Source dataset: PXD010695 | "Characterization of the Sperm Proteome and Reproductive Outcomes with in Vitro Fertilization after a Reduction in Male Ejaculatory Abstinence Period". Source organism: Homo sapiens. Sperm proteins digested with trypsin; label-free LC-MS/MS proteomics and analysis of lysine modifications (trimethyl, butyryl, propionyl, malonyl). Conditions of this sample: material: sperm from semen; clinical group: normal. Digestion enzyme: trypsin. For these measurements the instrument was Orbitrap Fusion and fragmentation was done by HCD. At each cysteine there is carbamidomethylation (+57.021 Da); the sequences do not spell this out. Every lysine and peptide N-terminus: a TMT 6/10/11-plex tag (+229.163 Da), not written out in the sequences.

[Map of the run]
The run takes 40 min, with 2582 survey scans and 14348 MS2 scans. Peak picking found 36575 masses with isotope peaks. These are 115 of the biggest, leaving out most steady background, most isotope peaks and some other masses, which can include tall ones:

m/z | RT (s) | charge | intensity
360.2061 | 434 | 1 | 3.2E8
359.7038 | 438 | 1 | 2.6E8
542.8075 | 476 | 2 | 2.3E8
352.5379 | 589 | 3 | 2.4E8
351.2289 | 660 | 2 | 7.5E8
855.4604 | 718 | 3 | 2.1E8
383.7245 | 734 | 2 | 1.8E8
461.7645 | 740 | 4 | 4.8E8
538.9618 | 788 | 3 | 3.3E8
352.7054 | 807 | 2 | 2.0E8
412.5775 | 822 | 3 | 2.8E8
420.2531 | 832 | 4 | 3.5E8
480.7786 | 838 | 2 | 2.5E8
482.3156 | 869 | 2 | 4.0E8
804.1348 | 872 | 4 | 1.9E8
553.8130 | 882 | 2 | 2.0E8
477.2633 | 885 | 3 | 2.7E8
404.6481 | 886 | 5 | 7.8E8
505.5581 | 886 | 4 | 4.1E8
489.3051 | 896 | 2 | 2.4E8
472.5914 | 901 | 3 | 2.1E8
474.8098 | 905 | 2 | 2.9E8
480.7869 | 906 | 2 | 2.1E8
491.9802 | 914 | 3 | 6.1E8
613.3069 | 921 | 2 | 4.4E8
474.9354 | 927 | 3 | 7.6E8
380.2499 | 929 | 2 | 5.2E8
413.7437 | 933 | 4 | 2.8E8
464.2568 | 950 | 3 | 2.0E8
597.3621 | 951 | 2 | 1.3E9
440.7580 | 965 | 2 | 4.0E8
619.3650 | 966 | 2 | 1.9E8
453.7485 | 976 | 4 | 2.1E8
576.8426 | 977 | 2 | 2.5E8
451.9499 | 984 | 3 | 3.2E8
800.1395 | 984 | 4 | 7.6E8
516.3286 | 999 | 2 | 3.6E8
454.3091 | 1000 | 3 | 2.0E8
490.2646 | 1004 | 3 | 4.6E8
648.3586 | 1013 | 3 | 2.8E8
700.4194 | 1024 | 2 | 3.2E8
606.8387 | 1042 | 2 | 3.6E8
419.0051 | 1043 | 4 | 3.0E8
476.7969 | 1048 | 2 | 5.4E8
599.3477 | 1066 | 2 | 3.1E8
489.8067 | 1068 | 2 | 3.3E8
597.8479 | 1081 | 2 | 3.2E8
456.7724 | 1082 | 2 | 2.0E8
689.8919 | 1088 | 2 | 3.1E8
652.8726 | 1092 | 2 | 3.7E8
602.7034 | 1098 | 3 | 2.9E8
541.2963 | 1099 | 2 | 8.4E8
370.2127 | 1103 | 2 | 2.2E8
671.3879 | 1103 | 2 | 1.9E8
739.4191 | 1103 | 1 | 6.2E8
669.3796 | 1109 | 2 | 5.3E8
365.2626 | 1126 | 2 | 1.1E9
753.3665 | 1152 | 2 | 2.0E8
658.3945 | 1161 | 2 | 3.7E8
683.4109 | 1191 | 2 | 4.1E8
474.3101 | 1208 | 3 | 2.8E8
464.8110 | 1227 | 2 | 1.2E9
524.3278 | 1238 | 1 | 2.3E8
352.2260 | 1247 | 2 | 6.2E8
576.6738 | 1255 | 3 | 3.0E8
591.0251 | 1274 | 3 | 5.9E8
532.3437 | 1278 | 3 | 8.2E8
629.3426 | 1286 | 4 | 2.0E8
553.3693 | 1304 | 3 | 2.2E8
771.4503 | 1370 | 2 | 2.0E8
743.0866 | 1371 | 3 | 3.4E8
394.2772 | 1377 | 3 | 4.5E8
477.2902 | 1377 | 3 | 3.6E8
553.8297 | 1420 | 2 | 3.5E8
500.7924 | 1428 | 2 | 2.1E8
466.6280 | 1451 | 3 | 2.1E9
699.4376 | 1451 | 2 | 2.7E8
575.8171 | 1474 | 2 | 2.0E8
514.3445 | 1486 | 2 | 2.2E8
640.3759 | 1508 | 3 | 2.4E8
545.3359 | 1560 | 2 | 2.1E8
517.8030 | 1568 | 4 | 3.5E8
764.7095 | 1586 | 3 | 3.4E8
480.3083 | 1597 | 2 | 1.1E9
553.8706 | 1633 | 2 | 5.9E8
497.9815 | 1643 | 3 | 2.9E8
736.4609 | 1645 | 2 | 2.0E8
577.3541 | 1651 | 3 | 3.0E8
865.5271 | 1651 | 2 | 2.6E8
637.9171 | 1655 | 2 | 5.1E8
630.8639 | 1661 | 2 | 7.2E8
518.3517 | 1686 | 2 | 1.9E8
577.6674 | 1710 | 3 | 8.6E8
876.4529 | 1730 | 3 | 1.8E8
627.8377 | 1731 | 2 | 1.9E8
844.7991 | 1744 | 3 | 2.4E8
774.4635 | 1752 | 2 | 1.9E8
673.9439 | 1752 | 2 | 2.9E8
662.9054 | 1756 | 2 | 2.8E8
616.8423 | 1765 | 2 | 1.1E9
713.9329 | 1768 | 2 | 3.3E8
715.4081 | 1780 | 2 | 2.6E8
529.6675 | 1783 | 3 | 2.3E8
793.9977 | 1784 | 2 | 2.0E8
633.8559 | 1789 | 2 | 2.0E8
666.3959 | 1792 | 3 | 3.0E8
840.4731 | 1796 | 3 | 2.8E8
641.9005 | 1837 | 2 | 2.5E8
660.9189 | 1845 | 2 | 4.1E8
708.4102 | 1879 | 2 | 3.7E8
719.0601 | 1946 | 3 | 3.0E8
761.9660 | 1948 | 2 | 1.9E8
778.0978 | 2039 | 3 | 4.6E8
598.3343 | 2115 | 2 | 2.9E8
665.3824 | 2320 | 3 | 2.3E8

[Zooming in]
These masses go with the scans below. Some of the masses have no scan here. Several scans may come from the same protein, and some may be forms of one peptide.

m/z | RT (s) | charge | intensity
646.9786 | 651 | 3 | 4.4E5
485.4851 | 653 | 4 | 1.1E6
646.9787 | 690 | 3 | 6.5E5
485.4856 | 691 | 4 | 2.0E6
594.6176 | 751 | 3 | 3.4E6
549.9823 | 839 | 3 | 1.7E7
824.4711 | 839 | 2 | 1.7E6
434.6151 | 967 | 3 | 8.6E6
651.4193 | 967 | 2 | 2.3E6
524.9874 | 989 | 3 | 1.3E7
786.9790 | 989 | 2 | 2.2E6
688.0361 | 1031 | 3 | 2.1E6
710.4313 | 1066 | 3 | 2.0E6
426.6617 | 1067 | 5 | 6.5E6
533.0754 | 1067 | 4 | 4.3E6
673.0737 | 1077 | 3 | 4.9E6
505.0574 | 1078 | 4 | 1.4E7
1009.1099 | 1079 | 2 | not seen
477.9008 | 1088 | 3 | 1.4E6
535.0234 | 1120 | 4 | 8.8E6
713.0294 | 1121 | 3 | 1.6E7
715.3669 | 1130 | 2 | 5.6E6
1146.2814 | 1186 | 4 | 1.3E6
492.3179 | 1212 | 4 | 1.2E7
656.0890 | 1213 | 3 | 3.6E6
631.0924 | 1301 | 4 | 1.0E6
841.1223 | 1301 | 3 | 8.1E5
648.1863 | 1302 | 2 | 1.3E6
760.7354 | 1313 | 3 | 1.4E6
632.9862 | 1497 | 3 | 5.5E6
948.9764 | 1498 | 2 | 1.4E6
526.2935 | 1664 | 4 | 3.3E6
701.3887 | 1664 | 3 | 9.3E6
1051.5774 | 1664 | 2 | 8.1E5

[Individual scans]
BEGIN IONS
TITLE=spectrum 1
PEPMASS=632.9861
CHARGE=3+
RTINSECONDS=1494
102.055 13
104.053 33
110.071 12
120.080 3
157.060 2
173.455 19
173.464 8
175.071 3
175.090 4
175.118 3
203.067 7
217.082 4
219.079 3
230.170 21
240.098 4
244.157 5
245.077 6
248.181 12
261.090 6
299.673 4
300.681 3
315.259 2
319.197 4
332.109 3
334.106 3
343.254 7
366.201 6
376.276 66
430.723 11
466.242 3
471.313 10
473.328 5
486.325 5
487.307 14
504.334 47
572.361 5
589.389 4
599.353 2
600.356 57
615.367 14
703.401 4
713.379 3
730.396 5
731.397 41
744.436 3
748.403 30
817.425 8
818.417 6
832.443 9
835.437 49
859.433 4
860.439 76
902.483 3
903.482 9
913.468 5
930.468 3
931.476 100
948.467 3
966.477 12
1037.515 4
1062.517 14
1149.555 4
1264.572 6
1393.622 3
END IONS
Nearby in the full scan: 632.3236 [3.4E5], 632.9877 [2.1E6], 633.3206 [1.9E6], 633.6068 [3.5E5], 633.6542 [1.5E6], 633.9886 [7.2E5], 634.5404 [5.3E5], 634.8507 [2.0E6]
Likeliest peptide: LQEMEAMSDEQK
Reliability: confident
Close rivals: none found
Source protein: SUN domain-containing protein 5 (SUN5, Q8TC36)
Peak assignments: 102.055 -> imm E, 104.053 -> imm M, 175.071 -> int SD-CO, 203.067 -> int SD, 217.082 -> int DE-CO, 219.079 -> int MS, 230.170 -> whole tag, 244.157 -> y2-NH3 2+, 245.077 -> int DE, 261.090 -> int EM, 315.259 -> a1, 332.109 -> int SDE, 334.106 -> int MSD, 343.254 -> b1, 376.276 -> y1, 471.313 -> b2, 486.325 -> y2-H2O, 487.307 -> y2-NH3, 504.334 -> y2, 572.361 -> a3, 600.356 -> b3, 615.367 -> y3-H2O, 703.401 -> a4, 713.379 -> b4-H2O, 730.396 -> y4-H2O, 731.397 -> b4, 748.403 -> y4, 817.425 -> y5-H2O, 818.417 -> y5-NH3, 832.443 -> a5, 835.437 -> y5, 860.439 -> b5, 903.482 -> a6, 913.468 -> b6-H2O, 931.476 -> b6, 948.467 -> y6-H2O, 966.477 -> y6, 1037.515 -> y7, 1062.517 -> b7, 1149.555 -> b8, 1264.572 -> b9, 1393.622 -> b10

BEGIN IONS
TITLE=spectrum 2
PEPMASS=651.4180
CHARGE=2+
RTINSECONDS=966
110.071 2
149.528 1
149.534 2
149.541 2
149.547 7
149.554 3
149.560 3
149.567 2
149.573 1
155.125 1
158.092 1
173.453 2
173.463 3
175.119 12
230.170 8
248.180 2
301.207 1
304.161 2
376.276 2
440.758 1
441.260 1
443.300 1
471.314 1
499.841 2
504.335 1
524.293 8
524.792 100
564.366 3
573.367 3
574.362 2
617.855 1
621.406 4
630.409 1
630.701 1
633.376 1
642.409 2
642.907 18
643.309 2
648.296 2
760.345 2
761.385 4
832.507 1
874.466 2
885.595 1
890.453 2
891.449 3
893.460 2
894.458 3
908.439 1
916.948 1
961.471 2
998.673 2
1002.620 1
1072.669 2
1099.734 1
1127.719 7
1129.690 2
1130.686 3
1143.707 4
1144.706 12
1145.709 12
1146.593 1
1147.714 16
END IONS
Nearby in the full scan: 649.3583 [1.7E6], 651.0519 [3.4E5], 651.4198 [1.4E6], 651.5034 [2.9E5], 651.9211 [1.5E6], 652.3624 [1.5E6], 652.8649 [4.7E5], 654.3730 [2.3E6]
Likeliest peptide: LQKGLER
Reliability: possible
Close rivals: AKNLIER [unlikely]
Peak assignments, taking the likeliest candidate: 158.092 -> y1-NH3, 175.119 -> y1, 230.170 -> whole tag, 304.161 -> y2, 443.300 -> b4 2+, 471.314 -> b2, 499.841 -> b5 2+, 564.366 -> b6 2+, 642.409 -> prec-H2O 2+, 642.907 -> prec-NH3 2+, 885.595 -> b4, 998.673 -> b5, 1127.719 -> b6

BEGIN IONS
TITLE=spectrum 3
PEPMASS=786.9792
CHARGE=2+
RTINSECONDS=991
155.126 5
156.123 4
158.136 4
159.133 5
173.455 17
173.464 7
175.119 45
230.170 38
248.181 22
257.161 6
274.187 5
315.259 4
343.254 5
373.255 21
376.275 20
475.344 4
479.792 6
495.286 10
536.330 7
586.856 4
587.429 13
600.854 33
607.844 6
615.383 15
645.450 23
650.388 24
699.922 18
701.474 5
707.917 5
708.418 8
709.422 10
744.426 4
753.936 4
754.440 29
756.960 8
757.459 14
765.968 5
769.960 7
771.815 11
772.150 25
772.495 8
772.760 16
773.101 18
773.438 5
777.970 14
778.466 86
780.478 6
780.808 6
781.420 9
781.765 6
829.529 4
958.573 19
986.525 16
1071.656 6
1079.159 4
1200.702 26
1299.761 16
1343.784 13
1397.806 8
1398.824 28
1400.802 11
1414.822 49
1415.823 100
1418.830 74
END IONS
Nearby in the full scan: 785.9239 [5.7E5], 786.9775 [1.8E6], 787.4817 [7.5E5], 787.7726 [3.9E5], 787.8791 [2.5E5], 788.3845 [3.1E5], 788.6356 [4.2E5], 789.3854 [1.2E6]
Likeliest peptide: KNQELEVVR
Reliability: confident
Close rivals: none found
Source protein: Dynactin subunit 1 (DCTN1, Q14203)
Peak assignments: 175.119 -> y1, 230.170 -> whole tag, 257.161 -> y2-NH3, 274.187 -> y2, 373.255 -> y3, 479.792 -> b4 2+, 536.330 -> b5 2+, 587.429 -> b1, 600.854 -> b6 2+, 615.383 -> y5, 650.388 -> b7 2+, 699.922 -> b8 2+, 701.474 -> b2, 744.426 -> y6, 777.970 -> prec-H2O 2+, 778.466 -> prec-NH3 2+, 829.529 -> b3, 958.573 -> b4, 986.525 -> y8, 1071.656 -> b5, 1200.702 -> b6, 1299.761 -> b7

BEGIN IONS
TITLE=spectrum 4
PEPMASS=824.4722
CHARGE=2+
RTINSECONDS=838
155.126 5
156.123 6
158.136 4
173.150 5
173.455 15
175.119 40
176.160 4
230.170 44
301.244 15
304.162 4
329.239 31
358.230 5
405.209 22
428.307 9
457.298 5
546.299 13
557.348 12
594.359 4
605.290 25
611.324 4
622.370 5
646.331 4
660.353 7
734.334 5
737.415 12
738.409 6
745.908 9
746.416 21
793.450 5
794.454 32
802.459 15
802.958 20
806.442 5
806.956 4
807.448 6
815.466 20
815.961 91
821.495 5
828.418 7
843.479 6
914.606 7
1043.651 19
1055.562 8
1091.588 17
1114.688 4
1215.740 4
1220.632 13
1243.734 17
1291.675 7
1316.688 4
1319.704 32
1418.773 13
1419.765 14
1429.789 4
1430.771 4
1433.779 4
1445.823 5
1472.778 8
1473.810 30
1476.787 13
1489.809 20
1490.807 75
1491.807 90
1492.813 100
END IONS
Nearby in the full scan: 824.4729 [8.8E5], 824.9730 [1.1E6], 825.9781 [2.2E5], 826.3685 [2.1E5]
Likeliest peptide: VVEKEAETER
Reliability: confident
Close rivals: none found
Source protein: Erlin-2 (ERLIN2, O94905) (or a close relative)
Peak assignments: 175.119 -> y1, 230.170 -> whole tag, 301.244 -> a1, 304.162 -> y2, 329.239 -> b1, 405.209 -> y3, 428.307 -> b2, 546.299 -> y7 2+, 557.348 -> b3, 605.290 -> y5, 622.370 -> b7 2+, 660.353 -> y9 2+, 734.334 -> y6, 737.415 -> b9 2+, 815.466 -> prec-H2O 2+, 815.961 -> prec-NH3 2+, 914.606 -> b4, 1043.651 -> b5, 1091.588 -> y7, 1114.688 -> b6, 1215.740 -> a7, 1220.632 -> y8, 1243.734 -> b7, 1319.704 -> y9, 1445.823 -> a9, 1473.810 -> b9

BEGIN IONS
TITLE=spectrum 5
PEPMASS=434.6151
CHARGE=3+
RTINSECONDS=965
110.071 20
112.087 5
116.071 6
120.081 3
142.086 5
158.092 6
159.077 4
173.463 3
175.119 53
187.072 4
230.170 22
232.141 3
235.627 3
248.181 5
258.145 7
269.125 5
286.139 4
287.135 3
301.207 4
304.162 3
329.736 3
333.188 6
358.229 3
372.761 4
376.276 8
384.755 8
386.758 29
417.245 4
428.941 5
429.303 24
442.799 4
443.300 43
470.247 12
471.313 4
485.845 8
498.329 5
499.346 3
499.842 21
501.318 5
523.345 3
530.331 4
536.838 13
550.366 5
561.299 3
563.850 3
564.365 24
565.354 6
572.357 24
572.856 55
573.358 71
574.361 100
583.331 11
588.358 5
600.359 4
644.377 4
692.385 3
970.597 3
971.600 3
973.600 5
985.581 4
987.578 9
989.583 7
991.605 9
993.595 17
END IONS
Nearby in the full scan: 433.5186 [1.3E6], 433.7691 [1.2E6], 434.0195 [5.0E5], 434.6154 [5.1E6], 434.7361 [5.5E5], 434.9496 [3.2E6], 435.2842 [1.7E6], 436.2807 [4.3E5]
Likeliest peptide: AKNLIER
Reliability: confident
Close rivals: none found
Source protein: Zona pellucida-binding protein 1 (ZPBP, Q9BS86)
Peak assignments: 112.087 -> imm R-NH3, 158.092 -> y1-NH3, 175.119 -> y1, 230.170 -> whole tag, 287.135 -> y2-NH3, 301.207 -> b1, 304.162 -> y2, 329.736 -> b2 2+, 386.758 -> b3 2+, 417.245 -> y3, 428.941 -> prec-NH3 3+, 443.300 -> b4 2+, 499.842 -> b5 2+, 501.318 -> y6 2+, 530.331 -> y4, 564.365 -> b6 2+, 644.377 -> y5

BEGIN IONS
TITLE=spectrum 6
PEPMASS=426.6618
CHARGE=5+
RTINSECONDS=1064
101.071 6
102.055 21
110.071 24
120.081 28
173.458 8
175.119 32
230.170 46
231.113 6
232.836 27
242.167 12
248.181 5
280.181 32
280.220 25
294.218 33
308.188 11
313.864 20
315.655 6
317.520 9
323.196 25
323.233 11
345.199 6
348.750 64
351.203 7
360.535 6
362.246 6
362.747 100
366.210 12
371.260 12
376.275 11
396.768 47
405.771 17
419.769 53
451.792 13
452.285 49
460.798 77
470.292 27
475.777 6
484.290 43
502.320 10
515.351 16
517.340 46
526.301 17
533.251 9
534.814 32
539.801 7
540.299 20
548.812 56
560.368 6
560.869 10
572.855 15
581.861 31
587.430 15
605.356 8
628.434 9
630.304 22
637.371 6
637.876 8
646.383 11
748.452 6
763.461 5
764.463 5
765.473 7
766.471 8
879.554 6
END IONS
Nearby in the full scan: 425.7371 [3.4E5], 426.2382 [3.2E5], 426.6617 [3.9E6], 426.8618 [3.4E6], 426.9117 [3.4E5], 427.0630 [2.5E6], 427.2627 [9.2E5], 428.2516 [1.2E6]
Likeliest peptide: KHNEEIQFLKR
Reliability: confident
Close rivals: none found
Source protein: Axonemal dynein light intermediate polypeptide 1 (DNALI1, O14645)
Peak assignments: 101.071 -> imm Q, 102.055 -> imm E, 110.071 -> imm H, 120.081 -> imm F, 175.119 -> y1, 230.170 -> whole tag, 242.167 -> b2 3+, 280.181 -> b3 3+, 294.218 -> b1 2+, 323.196 -> b4 3+, 323.233 -> y3 2+, 362.747 -> b2 2+, 366.210 -> b5 3+, 396.768 -> y4 2+, 419.769 -> b3 2+, 452.285 -> y5-NH3 2+, 460.798 -> y5 2+, 475.777 -> b4-NH3 2+, 484.290 -> b4 2+, 515.351 -> y2-NH3, 517.340 -> y6 2+, 539.801 -> b5-H2O 2+, 540.299 -> b5-NH3 2+, 548.812 -> b5 2+, 572.855 -> y7-H2O 2+, 581.861 -> y7 2+, 587.430 -> b1, 605.356 -> b6 2+, 628.434 -> y3-NH3, 637.371 -> y8-H2O 2+, 637.876 -> y8-H2O 2+ iso1, 646.383 -> y8 2+

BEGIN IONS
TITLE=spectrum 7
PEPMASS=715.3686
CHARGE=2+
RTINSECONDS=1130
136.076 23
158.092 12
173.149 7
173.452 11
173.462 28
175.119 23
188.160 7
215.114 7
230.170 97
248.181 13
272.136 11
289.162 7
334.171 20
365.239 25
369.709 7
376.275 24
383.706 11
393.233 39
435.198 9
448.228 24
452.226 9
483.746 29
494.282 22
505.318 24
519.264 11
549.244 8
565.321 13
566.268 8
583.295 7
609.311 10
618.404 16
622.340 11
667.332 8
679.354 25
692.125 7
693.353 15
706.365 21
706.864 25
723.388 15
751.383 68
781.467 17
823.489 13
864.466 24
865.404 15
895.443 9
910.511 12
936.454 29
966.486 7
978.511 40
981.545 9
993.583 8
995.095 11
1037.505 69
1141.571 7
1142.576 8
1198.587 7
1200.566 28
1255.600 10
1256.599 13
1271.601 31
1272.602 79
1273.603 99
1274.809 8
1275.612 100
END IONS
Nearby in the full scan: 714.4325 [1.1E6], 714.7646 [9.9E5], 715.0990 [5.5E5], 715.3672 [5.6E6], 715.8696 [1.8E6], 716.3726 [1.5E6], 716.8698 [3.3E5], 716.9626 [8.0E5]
Likeliest peptide: YTAGEINYGGR
Reliability: confident
Close rivals: none found
Source protein: Dynein axonemal heavy chain 1 (DNAH1, Q9P2D7)
Peak assignments: 136.076 -> imm Y, 158.092 -> y1-NH3, 175.119 -> y1, 215.114 -> y2-NH3, 230.170 -> whole tag, 272.136 -> y3-NH3, 289.162 -> y3, 365.239 -> a1, 393.233 -> b1, 435.198 -> y4-NH3, 452.226 -> y4, 494.282 -> b2, 549.244 -> y5-NH3, 565.321 -> b3, 566.268 -> y5, 622.340 -> b4, 679.354 -> y6, 706.365 -> prec-H2O 2+, 706.864 -> prec-H2O 2+ iso1, 723.388 -> a5, 751.383 -> b5, 864.466 -> b6, 936.454 -> y9, 978.511 -> b7, 1037.505 -> y10, 1141.571 -> b8, 1142.576 -> b8 iso1, 1198.587 -> b9

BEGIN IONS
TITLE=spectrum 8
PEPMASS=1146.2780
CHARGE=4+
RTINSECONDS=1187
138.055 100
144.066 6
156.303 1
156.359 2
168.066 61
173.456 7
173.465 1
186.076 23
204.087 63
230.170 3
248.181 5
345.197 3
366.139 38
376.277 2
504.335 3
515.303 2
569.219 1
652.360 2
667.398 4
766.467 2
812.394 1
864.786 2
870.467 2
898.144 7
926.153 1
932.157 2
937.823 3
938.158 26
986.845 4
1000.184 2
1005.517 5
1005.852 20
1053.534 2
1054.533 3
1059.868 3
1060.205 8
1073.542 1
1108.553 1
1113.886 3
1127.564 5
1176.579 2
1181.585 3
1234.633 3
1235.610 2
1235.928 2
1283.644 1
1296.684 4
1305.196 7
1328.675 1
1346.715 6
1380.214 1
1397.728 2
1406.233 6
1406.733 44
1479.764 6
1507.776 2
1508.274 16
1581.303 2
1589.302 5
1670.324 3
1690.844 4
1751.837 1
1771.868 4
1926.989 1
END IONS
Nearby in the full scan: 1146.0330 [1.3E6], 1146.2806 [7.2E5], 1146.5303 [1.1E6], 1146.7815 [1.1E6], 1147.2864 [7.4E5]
Likeliest peptide: unassigned

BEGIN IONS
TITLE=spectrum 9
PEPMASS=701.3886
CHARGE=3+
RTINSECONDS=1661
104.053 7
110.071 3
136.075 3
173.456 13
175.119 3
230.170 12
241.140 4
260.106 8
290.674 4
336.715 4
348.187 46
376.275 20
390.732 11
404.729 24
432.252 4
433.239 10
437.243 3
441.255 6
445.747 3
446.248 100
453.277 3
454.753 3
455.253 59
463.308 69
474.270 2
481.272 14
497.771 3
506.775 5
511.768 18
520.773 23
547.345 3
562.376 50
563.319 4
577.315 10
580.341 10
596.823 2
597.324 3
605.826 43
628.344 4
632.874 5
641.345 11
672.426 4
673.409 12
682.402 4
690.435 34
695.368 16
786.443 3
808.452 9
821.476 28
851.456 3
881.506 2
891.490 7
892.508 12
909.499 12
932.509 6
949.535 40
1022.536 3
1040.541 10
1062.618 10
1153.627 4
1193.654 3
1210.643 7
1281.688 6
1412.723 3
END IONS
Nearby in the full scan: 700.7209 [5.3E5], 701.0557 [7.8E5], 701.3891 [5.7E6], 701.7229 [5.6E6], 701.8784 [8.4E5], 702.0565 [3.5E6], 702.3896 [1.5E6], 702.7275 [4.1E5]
Likeliest peptide: GGHVDLTMLGAMQVSK
Reliability: confident
Close rivals: none found
Source protein: Succinyl-CoA:3-ketoacid coenzyme A transferase 1, mitochondrial (OXCT1, P55809)
Peak assignments: 104.053 -> imm M, 110.071 -> imm H, 230.170 -> whole tag, 241.140 -> b3 2+, 260.106 -> int MQ, 290.674 -> b4 2+, 336.715 -> y4-H2O 2+, 348.187 -> b5 2+, 376.275 -> y1, 404.729 -> b6 2+, 446.248 -> b7-H2O 2+, 453.277 -> a3, 455.253 -> b7 2+, 463.308 -> y2, 481.272 -> b3, 511.768 -> b8-H2O 2+, 520.773 -> b8 2+, 562.376 -> y3, 577.315 -> b9 2+, 580.341 -> b4, 596.823 -> b10-H2O 2+, 597.324 -> b10-H2O 2+ iso1, 605.826 -> b10 2+, 641.345 -> b11 2+, 672.426 -> y4-H2O, 673.409 -> y4-NH3, 690.435 -> y4, 695.368 -> b5, 808.452 -> b6, 821.476 -> y5, 881.506 -> a7, 891.490 -> b7-H2O, 892.508 -> y6, 909.499 -> b7, 932.509 -> y7-NH3, 949.535 -> y7, 1022.536 -> b8-H2O, 1040.541 -> b8, 1062.618 -> y8, 1153.627 -> b9, 1193.654 -> y9, 1210.643 -> b10, 1281.688 -> b11, 1412.723 -> b12

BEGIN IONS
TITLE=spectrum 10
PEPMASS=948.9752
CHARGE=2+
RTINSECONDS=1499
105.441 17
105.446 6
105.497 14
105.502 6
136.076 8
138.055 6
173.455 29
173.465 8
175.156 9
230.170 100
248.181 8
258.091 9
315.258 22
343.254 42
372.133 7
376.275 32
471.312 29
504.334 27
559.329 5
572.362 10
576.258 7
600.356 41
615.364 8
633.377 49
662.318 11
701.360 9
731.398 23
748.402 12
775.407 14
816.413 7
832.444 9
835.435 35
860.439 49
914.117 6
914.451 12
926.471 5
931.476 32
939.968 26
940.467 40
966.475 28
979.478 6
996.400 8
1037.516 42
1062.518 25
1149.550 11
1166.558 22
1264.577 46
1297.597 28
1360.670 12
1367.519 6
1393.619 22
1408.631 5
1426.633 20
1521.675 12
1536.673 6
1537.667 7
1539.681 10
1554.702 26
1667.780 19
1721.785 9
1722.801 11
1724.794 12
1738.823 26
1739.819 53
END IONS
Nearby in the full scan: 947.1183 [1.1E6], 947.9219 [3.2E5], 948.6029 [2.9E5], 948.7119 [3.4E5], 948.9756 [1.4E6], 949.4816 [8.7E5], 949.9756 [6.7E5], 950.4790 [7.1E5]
The same neutral mass as scan 1, in a different charge state and at about the same time. The peaks in common include scan 1's b9, b10, y1, y2, y4, y5, y6 and y7.
Likeliest peptide: LQEMEAMSDEQK
Reliability: confident
Close rivals: none found
Source protein: SUN domain-containing protein 5 (SUN5, Q8TC36)
Peak assignments: 230.170 -> whole tag, 315.258 -> a1, 343.254 -> b1, 376.275 -> y1, 471.312 -> b2, 504.334 -> y2, 572.362 -> a3, 600.356 -> b3, 615.364 -> y3-H2O, 633.377 -> y3, 731.398 -> b4, 748.402 -> y4, 832.444 -> a5, 835.435 -> y5, 860.439 -> b5, 914.451 -> b6-NH3, 931.476 -> b6, 939.968 -> prec-H2O 2+, 940.467 -> prec-NH3 2+, 966.475 -> y6, 1037.516 -> y7, 1062.518 -> b7, 1149.550 -> b8, 1166.558 -> y8, 1264.577 -> b9, 1297.597 -> y9, 1393.619 -> b10, 1408.631 -> y10-H2O, 1426.633 -> y10, 1521.675 -> b11, 1537.667 -> y11-NH3, 1554.702 -> y11

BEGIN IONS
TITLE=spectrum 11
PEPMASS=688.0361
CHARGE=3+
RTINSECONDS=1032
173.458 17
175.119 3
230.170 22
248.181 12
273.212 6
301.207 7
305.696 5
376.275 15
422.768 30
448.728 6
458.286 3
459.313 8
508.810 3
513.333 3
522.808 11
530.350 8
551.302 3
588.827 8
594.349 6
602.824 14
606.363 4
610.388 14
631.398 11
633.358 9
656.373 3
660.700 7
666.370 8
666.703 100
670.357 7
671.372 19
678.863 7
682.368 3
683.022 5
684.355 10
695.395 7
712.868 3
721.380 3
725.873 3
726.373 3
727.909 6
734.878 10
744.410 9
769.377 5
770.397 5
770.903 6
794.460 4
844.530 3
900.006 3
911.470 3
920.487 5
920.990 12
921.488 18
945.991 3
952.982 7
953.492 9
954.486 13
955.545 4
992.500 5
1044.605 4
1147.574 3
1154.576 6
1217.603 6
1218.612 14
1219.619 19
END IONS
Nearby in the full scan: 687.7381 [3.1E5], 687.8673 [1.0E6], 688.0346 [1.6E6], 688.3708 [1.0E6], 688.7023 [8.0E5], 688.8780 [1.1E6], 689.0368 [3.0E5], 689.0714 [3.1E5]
Likeliest peptide: AKADAECYTAM[+15.9949]K
Reliability: confident
Close rivals: none found
Source protein: Erlin-2 (ERLIN2, O94905)
Peak assignments: 230.170 -> whole tag, 273.212 -> a1, 301.207 -> b1, 376.275 -> y1, 422.768 -> b4 2+, 458.286 -> b5 2+, 459.313 -> y2-CH4SO, 522.808 -> b6 2+, 530.350 -> y3-CH4SO, 594.349 -> y3, 602.824 -> b7 2+, 631.398 -> y4-CH4SO, 666.703 -> prec-CH4SO 3+, 684.355 -> b8 2+, 695.395 -> y4, 725.873 -> b9-H2O 2+, 726.373 -> b9-NH3 2+, 734.878 -> b9 2+, 770.397 -> b10 2+, 770.903 -> b10 2+ iso1, 794.460 -> y5-CH4SO, 844.530 -> b4, 954.486 -> y6-CH4SO, 1044.605 -> b6, 1154.576 -> y8-CH4SO

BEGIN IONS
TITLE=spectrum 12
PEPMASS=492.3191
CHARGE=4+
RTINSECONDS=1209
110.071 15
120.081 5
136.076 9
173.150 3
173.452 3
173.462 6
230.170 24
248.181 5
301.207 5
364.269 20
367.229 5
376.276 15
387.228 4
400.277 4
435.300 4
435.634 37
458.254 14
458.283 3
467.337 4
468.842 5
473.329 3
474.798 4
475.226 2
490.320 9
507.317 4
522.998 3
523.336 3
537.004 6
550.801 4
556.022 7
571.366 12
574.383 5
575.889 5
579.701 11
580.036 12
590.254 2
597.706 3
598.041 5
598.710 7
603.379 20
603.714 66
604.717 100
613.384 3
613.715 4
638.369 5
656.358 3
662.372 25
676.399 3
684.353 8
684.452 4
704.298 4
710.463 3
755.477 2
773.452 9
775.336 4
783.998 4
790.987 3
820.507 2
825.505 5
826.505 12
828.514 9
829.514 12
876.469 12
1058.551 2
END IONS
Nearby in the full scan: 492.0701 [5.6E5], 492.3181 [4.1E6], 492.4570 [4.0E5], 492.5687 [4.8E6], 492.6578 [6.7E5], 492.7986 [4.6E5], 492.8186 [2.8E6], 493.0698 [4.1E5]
Likeliest peptide: AVFDVDKKK
Reliability: confident
Close rivals: none found
Source protein: Succinyl-CoA:3-ketoacid coenzyme A transferase 1, mitochondrial (OXCT1, P55809)
Peak assignments: 120.081 -> imm F, 230.170 -> whole tag, 301.207 -> b1, 364.269 -> y3 3+, 376.276 -> y1, 400.277 -> b2, 435.634 -> y5 3+, 522.998 -> y7 3+, 523.336 -> y7 3+ iso1, 556.022 -> y8 3+, 662.372 -> b4, 710.463 -> y6 2+, 783.998 -> y7 2+, 876.469 -> b6

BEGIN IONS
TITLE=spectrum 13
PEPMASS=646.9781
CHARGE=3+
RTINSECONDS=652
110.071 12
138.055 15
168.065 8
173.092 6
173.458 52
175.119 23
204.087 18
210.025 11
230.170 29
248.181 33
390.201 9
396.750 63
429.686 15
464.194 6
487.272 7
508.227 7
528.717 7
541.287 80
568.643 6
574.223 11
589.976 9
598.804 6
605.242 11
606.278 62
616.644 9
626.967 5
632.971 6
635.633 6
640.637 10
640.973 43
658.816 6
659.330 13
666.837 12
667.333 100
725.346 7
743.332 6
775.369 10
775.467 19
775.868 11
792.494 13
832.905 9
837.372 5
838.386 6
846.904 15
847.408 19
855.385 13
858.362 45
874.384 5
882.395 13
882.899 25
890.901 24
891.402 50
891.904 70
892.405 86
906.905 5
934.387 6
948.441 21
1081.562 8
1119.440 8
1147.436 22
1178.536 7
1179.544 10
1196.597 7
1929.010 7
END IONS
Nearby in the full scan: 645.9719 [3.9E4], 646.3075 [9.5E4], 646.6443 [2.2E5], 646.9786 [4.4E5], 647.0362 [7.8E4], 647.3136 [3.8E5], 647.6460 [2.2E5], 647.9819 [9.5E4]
Likeliest peptide: CTDHN[+0.9840]CEPYKR
Reliability: confident
Close rivals: none found
Source protein: Zona pellucida-binding protein 1 (ZPBP, Q9BS86)
Peak assignments: 110.071 -> imm H, 175.119 -> y1, 230.170 -> whole tag, 390.201 -> b1, 396.750 -> y4 2+, 429.686 -> b5 2+, 541.287 -> y6 2+, 574.223 -> b7 2+, 598.804 -> y7 2+, 606.278 -> b3, 640.973 -> prec-H2O 3+, 658.816 -> y8-NH3 2+, 667.333 -> y8 2+, 743.332 -> b4, 775.369 -> y10 2+, 775.467 -> y4-NH3, 775.868 -> y10 2+ iso1, 792.494 -> y4, 858.362 -> b5, 874.384 -> b10-NH3 2+, 882.899 -> b10 2+, 1081.562 -> y6, 1119.440 -> a7, 1147.436 -> b7, 1196.597 -> y7

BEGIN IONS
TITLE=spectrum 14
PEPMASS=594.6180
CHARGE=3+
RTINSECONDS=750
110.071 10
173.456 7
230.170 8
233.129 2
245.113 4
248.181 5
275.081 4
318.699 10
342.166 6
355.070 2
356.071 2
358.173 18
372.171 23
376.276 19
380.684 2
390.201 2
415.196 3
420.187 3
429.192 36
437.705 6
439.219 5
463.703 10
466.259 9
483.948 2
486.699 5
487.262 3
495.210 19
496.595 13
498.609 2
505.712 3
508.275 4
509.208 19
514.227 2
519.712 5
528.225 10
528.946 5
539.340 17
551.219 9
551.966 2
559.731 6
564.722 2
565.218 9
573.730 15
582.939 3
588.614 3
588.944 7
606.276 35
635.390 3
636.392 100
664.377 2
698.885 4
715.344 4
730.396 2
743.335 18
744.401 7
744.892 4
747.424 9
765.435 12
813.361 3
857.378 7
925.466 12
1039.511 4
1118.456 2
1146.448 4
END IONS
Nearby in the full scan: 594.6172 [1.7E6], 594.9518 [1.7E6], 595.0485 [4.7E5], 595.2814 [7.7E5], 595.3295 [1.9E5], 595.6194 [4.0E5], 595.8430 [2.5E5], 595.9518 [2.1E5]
Against scan 13, this peptide measures about 157.08 Da lighter. Shared peaks include that scan's b1, b3 and b4. Moved by the same mass: that scan's y7 to 1039.511 (y6 here).
Likeliest peptide: CTDHNCEPYK
Reliability: confident
Close rivals: none found
Source protein: Zona pellucida-binding protein 1 (ZPBP, Q9BS86)
Peak assignments: 110.071 -> imm H, 230.170 -> whole tag, 275.081 -> int NC, 318.699 -> y3 2+, 372.171 -> b4 2+, 376.276 -> y1, 390.201 -> b1, 420.187 -> b5-H2O 2+, 429.192 -> b5 2+, 509.208 -> b6 2+, 539.340 -> y2, 564.722 -> b7-H2O 2+, 565.218 -> b7-NH3 2+, 573.730 -> b7 2+, 588.614 -> prec-H2O 3+, 588.944 -> prec-NH3 3+, 606.276 -> b3, 636.392 -> y3, 715.344 -> a4, 743.335 -> b4, 747.424 -> y4-H2O, 765.435 -> y4, 857.378 -> b5, 925.466 -> y5, 1039.511 -> y6, 1118.456 -> a7, 1146.448 -> b7

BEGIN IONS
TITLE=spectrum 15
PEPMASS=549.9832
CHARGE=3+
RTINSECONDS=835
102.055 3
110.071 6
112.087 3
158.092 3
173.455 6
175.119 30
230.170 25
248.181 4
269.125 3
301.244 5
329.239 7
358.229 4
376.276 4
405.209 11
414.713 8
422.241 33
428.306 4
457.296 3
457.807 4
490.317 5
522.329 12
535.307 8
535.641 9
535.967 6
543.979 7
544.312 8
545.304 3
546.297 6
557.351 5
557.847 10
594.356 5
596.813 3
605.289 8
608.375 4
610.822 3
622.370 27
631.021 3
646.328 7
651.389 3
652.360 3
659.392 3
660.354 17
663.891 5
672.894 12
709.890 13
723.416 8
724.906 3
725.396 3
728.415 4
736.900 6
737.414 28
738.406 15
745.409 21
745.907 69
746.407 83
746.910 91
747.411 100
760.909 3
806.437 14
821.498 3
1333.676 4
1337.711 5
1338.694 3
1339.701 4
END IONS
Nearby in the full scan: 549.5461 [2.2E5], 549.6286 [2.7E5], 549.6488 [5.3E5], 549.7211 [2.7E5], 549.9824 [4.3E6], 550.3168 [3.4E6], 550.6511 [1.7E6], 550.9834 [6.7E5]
Same neutral mass as scan 4, in a different charge state and at about the same time. The peaks in common include that scan's b3, b7 2+, b9 2+, y1, y3, y5, y7 2+ and y9 2+.
Likeliest peptide: VVEKEAETER
Reliability: confident
Close rivals: none found
Source protein: Erlin-2 (ERLIN2, O94905) (or a close relative)
Peak assignments: 102.055 -> imm E, 112.087 -> imm R-NH3, 158.092 -> y1-NH3, 175.119 -> y1, 230.170 -> whole tag, 301.244 -> a1, 329.239 -> b1, 405.209 -> y3, 428.306 -> b2, 457.807 -> b4 2+, 522.329 -> b5 2+, 543.979 -> prec-H2O 3+, 544.312 -> prec-NH3 3+, 546.297 -> y7 2+, 557.351 -> b3, 557.847 -> b6 2+, 605.289 -> y5, 610.822 -> y8 2+, 622.370 -> b7 2+, 660.354 -> y9 2+, 663.891 -> b8-H2O 2+, 672.894 -> b8 2+, 728.415 -> b9-H2O 2+, 737.414 -> b9 2+

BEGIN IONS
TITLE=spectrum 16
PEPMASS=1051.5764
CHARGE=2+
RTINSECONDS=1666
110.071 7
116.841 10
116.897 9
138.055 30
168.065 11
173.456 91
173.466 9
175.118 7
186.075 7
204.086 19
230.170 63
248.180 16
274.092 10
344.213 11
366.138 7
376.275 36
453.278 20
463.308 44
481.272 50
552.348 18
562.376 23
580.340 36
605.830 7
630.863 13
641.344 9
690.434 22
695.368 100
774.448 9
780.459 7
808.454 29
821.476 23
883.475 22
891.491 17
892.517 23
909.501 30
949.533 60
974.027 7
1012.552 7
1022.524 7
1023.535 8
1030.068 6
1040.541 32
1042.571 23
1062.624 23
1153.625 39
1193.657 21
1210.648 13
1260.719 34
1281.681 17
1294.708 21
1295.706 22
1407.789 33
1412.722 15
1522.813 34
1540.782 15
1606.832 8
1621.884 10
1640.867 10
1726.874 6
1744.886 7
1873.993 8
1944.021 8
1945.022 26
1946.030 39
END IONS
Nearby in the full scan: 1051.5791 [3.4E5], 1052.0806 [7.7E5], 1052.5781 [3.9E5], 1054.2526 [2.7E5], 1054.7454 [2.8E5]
The same neutral mass as scan 9, at another charge and at about the same time. The peaks in common include that scan's y2, y3, y4, y5, y6, y7, y8 and y9.
Likeliest peptide: GGHVDLTMLGAMQVSK
Reliability: confident
Close rivals: none found
Source protein: Succinyl-CoA:3-ketoacid coenzyme A transferase 1, mitochondrial (OXCT1, P55809)
Peak assignments: 110.071 -> imm H, 230.170 -> whole tag, 344.213 -> b2, 376.275 -> y1, 453.278 -> a3, 463.308 -> y2, 481.272 -> b3, 552.348 -> a4, 562.376 -> y3, 580.340 -> b4, 605.830 -> b10 2+, 641.344 -> b11 2+, 690.434 -> y4, 695.368 -> b5, 780.459 -> a6, 808.454 -> b6, 821.476 -> y5, 891.491 -> b7-H2O, 892.517 -> y6, 909.501 -> b7, 949.533 -> y7, 1012.552 -> a8, 1022.524 -> b8-H2O, 1023.535 -> b8-H2O iso1, 1040.541 -> b8, 1042.571 -> prec-H2O 2+, 1062.624 -> y8, 1153.625 -> b9, 1193.657 -> y9, 1210.648 -> b10, 1281.681 -> b11, 1294.708 -> y10, 1295.706 -> y10 iso1, 1407.789 -> y11, 1412.722 -> b12, 1522.813 -> y12, 1540.782 -> b13, 1621.884 -> y13, 1726.874 -> b15

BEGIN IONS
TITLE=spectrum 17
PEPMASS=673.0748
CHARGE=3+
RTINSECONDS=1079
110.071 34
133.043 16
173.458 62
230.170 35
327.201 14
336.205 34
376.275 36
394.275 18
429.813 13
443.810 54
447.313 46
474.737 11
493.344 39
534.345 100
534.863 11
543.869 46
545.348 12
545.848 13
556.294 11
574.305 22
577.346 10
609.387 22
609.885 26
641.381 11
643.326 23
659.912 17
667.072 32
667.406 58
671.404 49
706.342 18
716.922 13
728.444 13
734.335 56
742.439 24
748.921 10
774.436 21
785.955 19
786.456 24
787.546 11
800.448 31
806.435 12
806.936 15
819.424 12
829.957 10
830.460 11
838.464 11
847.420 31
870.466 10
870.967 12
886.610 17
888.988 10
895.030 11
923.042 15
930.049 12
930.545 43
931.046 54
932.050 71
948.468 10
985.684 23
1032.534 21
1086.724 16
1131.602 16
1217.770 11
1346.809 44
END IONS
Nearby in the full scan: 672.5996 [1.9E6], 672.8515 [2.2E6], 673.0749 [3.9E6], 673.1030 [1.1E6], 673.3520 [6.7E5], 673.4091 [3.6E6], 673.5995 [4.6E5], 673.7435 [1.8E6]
Likeliest peptide: TKVVVTMEHSAK
Reliability: confident
Close rivals: none found
Source protein: Succinyl-CoA:3-ketoacid coenzyme A transferase 1, mitochondrial (OXCT1, P55809)
Peak assignments: 110.071 -> imm H, 230.170 -> whole tag, 327.201 -> y4-H2O 2+, 336.205 -> y4 2+, 376.275 -> y1, 394.275 -> b3 2+, 443.810 -> b4 2+, 447.313 -> y2, 493.344 -> b5 2+, 534.345 -> y3, 534.863 -> b6-H2O 2+, 543.869 -> b6 2+, 609.387 -> b7 2+, 609.885 -> b7 2+ iso1, 667.072 -> prec-H2O 3+, 667.406 -> prec-H2O 3+ iso1, 671.404 -> y4, 742.439 -> b9 2+, 785.955 -> b10 2+, 786.456 -> b10 2+ iso1, 787.546 -> b3, 800.448 -> y5, 886.610 -> b4, 985.684 -> b5, 1032.534 -> y7, 1086.724 -> b6, 1131.602 -> y8, 1217.770 -> b7, 1346.809 -> b8

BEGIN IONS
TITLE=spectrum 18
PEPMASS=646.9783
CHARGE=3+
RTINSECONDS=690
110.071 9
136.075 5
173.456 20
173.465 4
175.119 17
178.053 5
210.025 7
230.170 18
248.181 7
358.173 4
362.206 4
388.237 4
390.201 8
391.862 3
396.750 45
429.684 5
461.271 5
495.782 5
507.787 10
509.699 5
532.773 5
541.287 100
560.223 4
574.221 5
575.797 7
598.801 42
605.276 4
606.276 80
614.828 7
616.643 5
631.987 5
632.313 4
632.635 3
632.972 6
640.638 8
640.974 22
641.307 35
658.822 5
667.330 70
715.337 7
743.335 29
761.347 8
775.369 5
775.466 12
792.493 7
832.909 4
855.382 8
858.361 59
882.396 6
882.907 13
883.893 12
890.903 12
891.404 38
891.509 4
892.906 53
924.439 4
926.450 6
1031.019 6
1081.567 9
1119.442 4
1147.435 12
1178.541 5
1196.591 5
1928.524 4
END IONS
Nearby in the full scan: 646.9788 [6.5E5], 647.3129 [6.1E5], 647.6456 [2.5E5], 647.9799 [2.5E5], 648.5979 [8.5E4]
Same precursor as scan 13. The peaks in common include scan 13's y4, y4 2+, y6, y6 2+, y7, y7 2+, y8 2+ and y10 2+.
Likeliest peptide: CTDHN[+0.9840]CEPYKR
Reliability: confident
Close rivals: none found
Source protein: Zona pellucida-binding protein 1 (ZPBP, Q9BS86)
Peak assignments: 110.071 -> imm H, 136.075 -> imm Y, 175.119 -> y1, 230.170 -> whole tag, 362.206 -> a1, 388.237 -> y4-NH3 2+, 390.201 -> b1, 396.750 -> y4 2+, 429.684 -> b5 2+, 461.271 -> y5 2+, 509.699 -> b6 2+, 532.773 -> y6-NH3 2+, 541.287 -> y6 2+, 574.221 -> b7 2+, 598.801 -> y7 2+, 606.276 -> b3, 640.974 -> prec-H2O 3+, 641.307 -> prec-NH3 3+, 658.822 -> y8-NH3 2+, 667.330 -> y8 2+, 715.337 -> a4, 743.335 -> b4, 775.369 -> y10 2+, 775.466 -> y4-NH3, 792.493 -> y4, 858.361 -> b5, 882.907 -> b10 2+, 1081.567 -> y6, 1119.442 -> a7, 1147.435 -> b7, 1196.591 -> y7

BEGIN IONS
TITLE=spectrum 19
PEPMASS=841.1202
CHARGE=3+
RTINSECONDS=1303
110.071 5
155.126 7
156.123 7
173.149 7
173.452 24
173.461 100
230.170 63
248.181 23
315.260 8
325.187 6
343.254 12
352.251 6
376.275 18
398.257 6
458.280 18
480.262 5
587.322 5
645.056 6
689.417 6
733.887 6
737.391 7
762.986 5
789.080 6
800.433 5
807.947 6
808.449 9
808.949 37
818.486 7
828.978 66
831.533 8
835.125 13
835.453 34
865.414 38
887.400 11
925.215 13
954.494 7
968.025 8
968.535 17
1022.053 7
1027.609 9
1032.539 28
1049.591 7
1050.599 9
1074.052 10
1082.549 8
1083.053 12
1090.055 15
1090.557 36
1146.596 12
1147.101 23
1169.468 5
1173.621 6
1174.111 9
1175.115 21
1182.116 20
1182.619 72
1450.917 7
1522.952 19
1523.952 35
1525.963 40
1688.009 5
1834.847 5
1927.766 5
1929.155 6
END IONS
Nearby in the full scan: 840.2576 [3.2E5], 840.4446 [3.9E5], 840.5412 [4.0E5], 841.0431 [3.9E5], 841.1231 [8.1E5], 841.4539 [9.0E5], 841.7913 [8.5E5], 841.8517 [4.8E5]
Likeliest peptide: IDEYDYSKPIQGQQK + a sodium ion in place of a proton (+21.982 Da) (site open)
Reliability: probable
Close rivals: none found
Source protein: Succinate dehydrogenase [ubiquinone] flavoprotein subunit, mitochondrial (SDHA, P31040)
Peak assignments: 230.170 -> whole tag, 315.260 -> a1, 343.254 -> b1, 376.275 -> y1, 458.280 -> b2, 587.322 -> b3, 689.417 -> y4, 835.125 -> prec-H2O 3+, 835.453 -> prec-NH3 3+, 887.400 -> b5, 968.025 -> y12 2+, 968.535 -> y12 2+ iso1, 1027.609 -> y7, 1032.539 -> y13 2+, 1090.055 -> y14 2+, 1090.557 -> y14 2+ iso1

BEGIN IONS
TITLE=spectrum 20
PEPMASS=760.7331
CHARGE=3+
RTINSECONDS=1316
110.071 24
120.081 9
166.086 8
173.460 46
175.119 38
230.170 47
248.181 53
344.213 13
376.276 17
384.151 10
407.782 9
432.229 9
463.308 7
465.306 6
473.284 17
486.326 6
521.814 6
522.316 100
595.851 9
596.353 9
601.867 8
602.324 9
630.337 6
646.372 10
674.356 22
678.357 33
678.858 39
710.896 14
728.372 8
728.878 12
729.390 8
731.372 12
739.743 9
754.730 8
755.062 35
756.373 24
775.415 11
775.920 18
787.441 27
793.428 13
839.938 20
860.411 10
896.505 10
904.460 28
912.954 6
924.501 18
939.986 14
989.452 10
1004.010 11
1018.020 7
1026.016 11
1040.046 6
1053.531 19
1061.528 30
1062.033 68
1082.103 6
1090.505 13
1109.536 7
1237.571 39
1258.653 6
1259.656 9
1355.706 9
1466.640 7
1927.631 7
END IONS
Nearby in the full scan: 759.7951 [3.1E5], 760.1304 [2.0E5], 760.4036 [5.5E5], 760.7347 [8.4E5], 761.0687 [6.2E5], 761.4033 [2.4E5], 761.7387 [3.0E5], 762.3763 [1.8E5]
Likeliest peptide: NIKNDFTEEEEAQVR
Reliability: confident
Close rivals: none found
Source protein: S-phase kinase-associated protein 1 (SKP1, P63208)
Peak assignments: 120.081 -> imm F, 175.119 -> y1, 230.170 -> whole tag, 344.213 -> b1, 407.782 -> b3 2+, 473.284 -> y4, 522.316 -> b5 2+, 595.851 -> b6 2+, 596.353 -> b6 2+ iso1, 602.324 -> y5, 646.372 -> b7 2+, 710.896 -> b8 2+, 731.372 -> y6, 754.730 -> prec-H2O 3+, 755.062 -> prec-NH3 3+, 775.415 -> b9 2+, 775.920 -> b9 2+ iso1, 839.938 -> b10 2+, 860.411 -> y7, 904.460 -> b11 2+, 939.986 -> b12 2+, 989.452 -> y8, 1004.010 -> b13 2+, 1053.531 -> b14 2+, 1090.505 -> y9, 1237.571 -> y10, 1466.640 -> y12

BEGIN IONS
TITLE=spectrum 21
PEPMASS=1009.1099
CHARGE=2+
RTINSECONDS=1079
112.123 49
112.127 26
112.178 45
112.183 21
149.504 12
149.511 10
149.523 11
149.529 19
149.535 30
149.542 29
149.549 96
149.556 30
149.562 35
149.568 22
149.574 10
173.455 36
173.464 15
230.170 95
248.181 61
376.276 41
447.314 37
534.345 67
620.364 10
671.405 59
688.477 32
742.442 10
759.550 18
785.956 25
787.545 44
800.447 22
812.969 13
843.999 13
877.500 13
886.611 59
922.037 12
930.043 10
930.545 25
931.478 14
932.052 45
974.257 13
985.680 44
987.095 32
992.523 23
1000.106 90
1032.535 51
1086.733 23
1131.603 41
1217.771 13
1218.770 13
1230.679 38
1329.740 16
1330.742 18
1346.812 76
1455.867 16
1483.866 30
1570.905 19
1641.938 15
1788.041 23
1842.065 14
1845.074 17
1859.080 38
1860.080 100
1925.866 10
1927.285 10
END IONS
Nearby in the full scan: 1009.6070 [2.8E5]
Same neutral mass as scan 17, at another charge and at about the same time. Recurring here: scan 17's b10 2+, y1, y2, y3, y4, y5, y7 and y8.
Likeliest peptide: TKVVVTMEHSAK
Reliability: confident
Close rivals: none found
Source protein: Succinyl-CoA:3-ketoacid coenzyme A transferase 1, mitochondrial (OXCT1, P55809)
Peak assignments: 230.170 -> whole tag, 376.276 -> y1, 447.314 -> y2, 534.345 -> y3, 671.405 -> y4, 688.477 -> b2, 742.442 -> b9 2+, 759.550 -> a3, 785.956 -> b10 2+, 787.545 -> b3, 800.447 -> y5, 843.999 -> y11 2+, 886.611 -> b4, 985.680 -> b5, 1000.106 -> prec-H2O 2+, 1032.535 -> y7, 1086.733 -> b6, 1131.603 -> y8, 1217.771 -> b7, 1218.770 -> b7 iso1, 1230.679 -> y9, 1329.740 -> y10, 1330.742 -> y10 iso1, 1346.812 -> b8, 1455.867 -> a9, 1483.866 -> b9, 1570.905 -> b10, 1641.938 -> b11

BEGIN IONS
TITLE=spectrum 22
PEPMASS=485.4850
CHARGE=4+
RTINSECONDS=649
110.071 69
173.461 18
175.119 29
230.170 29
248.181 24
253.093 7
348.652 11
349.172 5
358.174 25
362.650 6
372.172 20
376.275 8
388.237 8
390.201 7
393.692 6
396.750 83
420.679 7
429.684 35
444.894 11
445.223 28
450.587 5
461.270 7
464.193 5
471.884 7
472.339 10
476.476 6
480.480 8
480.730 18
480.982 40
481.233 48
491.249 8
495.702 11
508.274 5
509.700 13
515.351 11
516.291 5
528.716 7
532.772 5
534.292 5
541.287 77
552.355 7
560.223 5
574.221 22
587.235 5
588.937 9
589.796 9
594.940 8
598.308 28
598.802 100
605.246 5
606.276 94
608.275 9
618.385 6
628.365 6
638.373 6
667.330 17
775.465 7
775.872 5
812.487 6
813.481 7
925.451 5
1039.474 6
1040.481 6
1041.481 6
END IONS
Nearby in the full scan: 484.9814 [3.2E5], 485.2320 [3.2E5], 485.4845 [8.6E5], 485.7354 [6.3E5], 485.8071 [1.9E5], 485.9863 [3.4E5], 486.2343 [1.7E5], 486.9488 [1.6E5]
The same neutral mass as scan 13, in a different charge state and at about the same time. Shared peaks include that scan's b3, b5 2+, b7 2+, y1, y4 2+, y6 2+, y7 2+ and y8 2+.
Likeliest peptide: CTDHN[+0.9840]CEPYKR
Reliability: confident
Close rivals: none found
Source protein: Zona pellucida-binding protein 1 (ZPBP, Q9BS86)
Peak assignments: 110.071 -> imm H, 175.119 -> y1, 230.170 -> whole tag, 253.093 -> int DH, 372.172 -> b4 2+, 388.237 -> y4-NH3 2+, 390.201 -> b1, 396.750 -> y4 2+, 420.679 -> b5-H2O 2+, 429.684 -> b5 2+, 445.223 -> y8 3+, 461.270 -> y5 2+, 480.982 -> prec-H2O 4+, 481.233 -> prec-NH3 4+, 491.249 -> b2, 509.700 -> b6 2+, 515.351 -> y2-NH3, 532.772 -> y6-NH3 2+, 541.287 -> y6 2+, 574.221 -> b7 2+, 588.937 -> b10 3+, 589.796 -> y7-H2O 2+, 598.802 -> y7 2+, 606.276 -> b3, 618.385 -> int PYK, 667.330 -> y8 2+, 775.465 -> y4-NH3

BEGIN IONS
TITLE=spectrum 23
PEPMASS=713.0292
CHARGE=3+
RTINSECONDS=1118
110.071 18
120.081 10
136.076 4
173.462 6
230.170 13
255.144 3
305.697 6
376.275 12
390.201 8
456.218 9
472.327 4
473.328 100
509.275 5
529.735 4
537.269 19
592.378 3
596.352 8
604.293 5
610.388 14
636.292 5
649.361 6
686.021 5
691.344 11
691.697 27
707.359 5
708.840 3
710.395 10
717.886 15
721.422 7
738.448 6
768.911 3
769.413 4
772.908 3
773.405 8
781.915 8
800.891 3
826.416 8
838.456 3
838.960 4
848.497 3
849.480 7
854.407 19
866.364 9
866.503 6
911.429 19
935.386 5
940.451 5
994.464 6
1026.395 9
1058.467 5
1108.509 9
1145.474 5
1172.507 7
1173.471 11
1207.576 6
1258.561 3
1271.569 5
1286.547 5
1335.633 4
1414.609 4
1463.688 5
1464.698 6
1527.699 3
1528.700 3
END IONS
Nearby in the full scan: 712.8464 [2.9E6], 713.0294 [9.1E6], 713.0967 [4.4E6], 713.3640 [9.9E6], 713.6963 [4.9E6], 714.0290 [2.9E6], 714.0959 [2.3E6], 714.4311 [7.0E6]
Likeliest peptide: CFPGYGM[+15.9949]NVQQHPK
Reliability: confident
Close rivals: none found
Source protein: Zona pellucida-binding protein 1 (ZPBP, Q9BS86)
Peak assignments: 110.071 -> imm H, 120.081 -> imm F, 136.076 -> imm Y, 230.170 -> whole tag, 305.697 -> y3 2+, 376.275 -> y1, 390.201 -> b1, 473.328 -> y2, 509.275 -> a2, 537.269 -> b2, 592.378 -> y3-H2O, 610.388 -> y3, 691.344 -> b4, 691.697 -> prec-CH4SO 3+, 707.359 -> prec-NH3 3+, 721.422 -> y4-NH3, 738.448 -> y4, 826.416 -> a5, 849.480 -> y5-NH3, 854.407 -> b5, 866.503 -> y5, 911.429 -> b6, 994.464 -> b7-CH4SO, 1058.467 -> b7, 1108.509 -> b8-CH4SO, 1172.507 -> b8, 1207.576 -> b9-CH4SO, 1271.569 -> b9, 1335.633 -> b10-CH4SO, 1463.688 -> b11-CH4SO, 1464.698 -> b11-CH4SO iso1, 1527.699 -> b11, 1528.700 -> b11 iso1

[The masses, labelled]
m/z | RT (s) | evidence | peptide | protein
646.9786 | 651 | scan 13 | CTDHN[+0.9840]CEPYKR | ZPBP
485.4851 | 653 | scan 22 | CTDHN[+0.9840]CEPYKR | ZPBP
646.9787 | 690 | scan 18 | CTDHN[+0.9840]CEPYKR | ZPBP
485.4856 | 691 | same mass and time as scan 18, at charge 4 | CTDHN[+0.9840]CEPYKR | ZPBP
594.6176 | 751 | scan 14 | CTDHNCEPYK | ZPBP
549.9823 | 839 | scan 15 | VVEKEAETER | ERLIN2 (or a close relative)
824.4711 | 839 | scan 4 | VVEKEAETER | ERLIN2 (or a close relative)
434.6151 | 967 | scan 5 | AKNLIER | ZPBP
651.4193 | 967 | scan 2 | LQKGLER (only a guess) | -
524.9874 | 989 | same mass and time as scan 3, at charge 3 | KNQELEVVR | DCTN1
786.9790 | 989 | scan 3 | KNQELEVVR | DCTN1
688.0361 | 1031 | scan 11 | AKADAECYTAM[+15.9949]K | ERLIN2
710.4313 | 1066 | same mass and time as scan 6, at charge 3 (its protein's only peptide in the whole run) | KHNEEIQFLKR | DNALI1 (rests on one peptide)
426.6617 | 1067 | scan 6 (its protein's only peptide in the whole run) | KHNEEIQFLKR | DNALI1 (rests on one peptide)
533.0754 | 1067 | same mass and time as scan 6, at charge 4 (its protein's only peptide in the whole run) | KHNEEIQFLKR | DNALI1 (rests on one peptide)
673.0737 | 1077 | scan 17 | TKVVVTMEHSAK | OXCT1
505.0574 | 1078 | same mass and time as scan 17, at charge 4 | TKVVVTMEHSAK | OXCT1
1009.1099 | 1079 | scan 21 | TKVVVTMEHSAK | OXCT1
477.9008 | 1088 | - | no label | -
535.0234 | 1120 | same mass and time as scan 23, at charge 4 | CFPGYGM[+15.9949]NVQQHPK | ZPBP
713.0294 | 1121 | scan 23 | CFPGYGM[+15.9949]NVQQHPK | ZPBP
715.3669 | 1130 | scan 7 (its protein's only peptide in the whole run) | YTAGEINYGGR | DNAH1 (rests on one peptide)
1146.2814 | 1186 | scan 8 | no label | -
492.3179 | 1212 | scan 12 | AVFDVDKKK | OXCT1
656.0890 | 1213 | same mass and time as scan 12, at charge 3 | AVFDVDKKK | OXCT1
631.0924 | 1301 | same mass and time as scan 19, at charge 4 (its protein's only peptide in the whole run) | IDEYDYSKPIQGQQK with a sodium ion in place of a proton (+21.982 Da); the site is not settled | SDHA (rests on one peptide)
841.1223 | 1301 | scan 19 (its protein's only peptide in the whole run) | IDEYDYSKPIQGQQK plus a sodium ion in place of a proton (+21.982 Da), site not determined | SDHA (rests on one peptide)
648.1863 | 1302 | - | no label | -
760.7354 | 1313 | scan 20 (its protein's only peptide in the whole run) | NIKNDFTEEEEAQVR | SKP1 (rests on one peptide)
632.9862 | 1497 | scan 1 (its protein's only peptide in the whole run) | LQEMEAMSDEQK | SUN5 (rests on one peptide)
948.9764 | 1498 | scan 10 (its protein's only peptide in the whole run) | LQEMEAMSDEQK | SUN5 (rests on one peptide)
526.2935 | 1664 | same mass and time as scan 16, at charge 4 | GGHVDLTMLGAMQVSK | OXCT1
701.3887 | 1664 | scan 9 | GGHVDLTMLGAMQVSK | OXCT1
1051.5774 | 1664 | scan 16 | GGHVDLTMLGAMQVSK | OXCT1

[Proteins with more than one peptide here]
- Scans 4, 11 and 15: 2 peptides of Erlin-2 (ERLIN2, O94905). These scans cover residues 202-211 and 256-267 of its 339 residues. 1 of the peptides could also come from a close relative.
- Scans 5, 13, 14, 18, 22 and 23: 4 peptides of Zona pellucida-binding protein 1 (ZPBP, Q9BS86). These scans cover residues 248-258, 262-268 and 302-315 of its 351 residues.
- Scans 9, 12, 16, 17 and 21: 3 peptides of Succinyl-CoA:3-ketoacid coenzyme A transferase 1, mitochondrial (OXCT1, P55809). These scans cover residues 391-406, 435-446 and 474-482 of its 520 residues.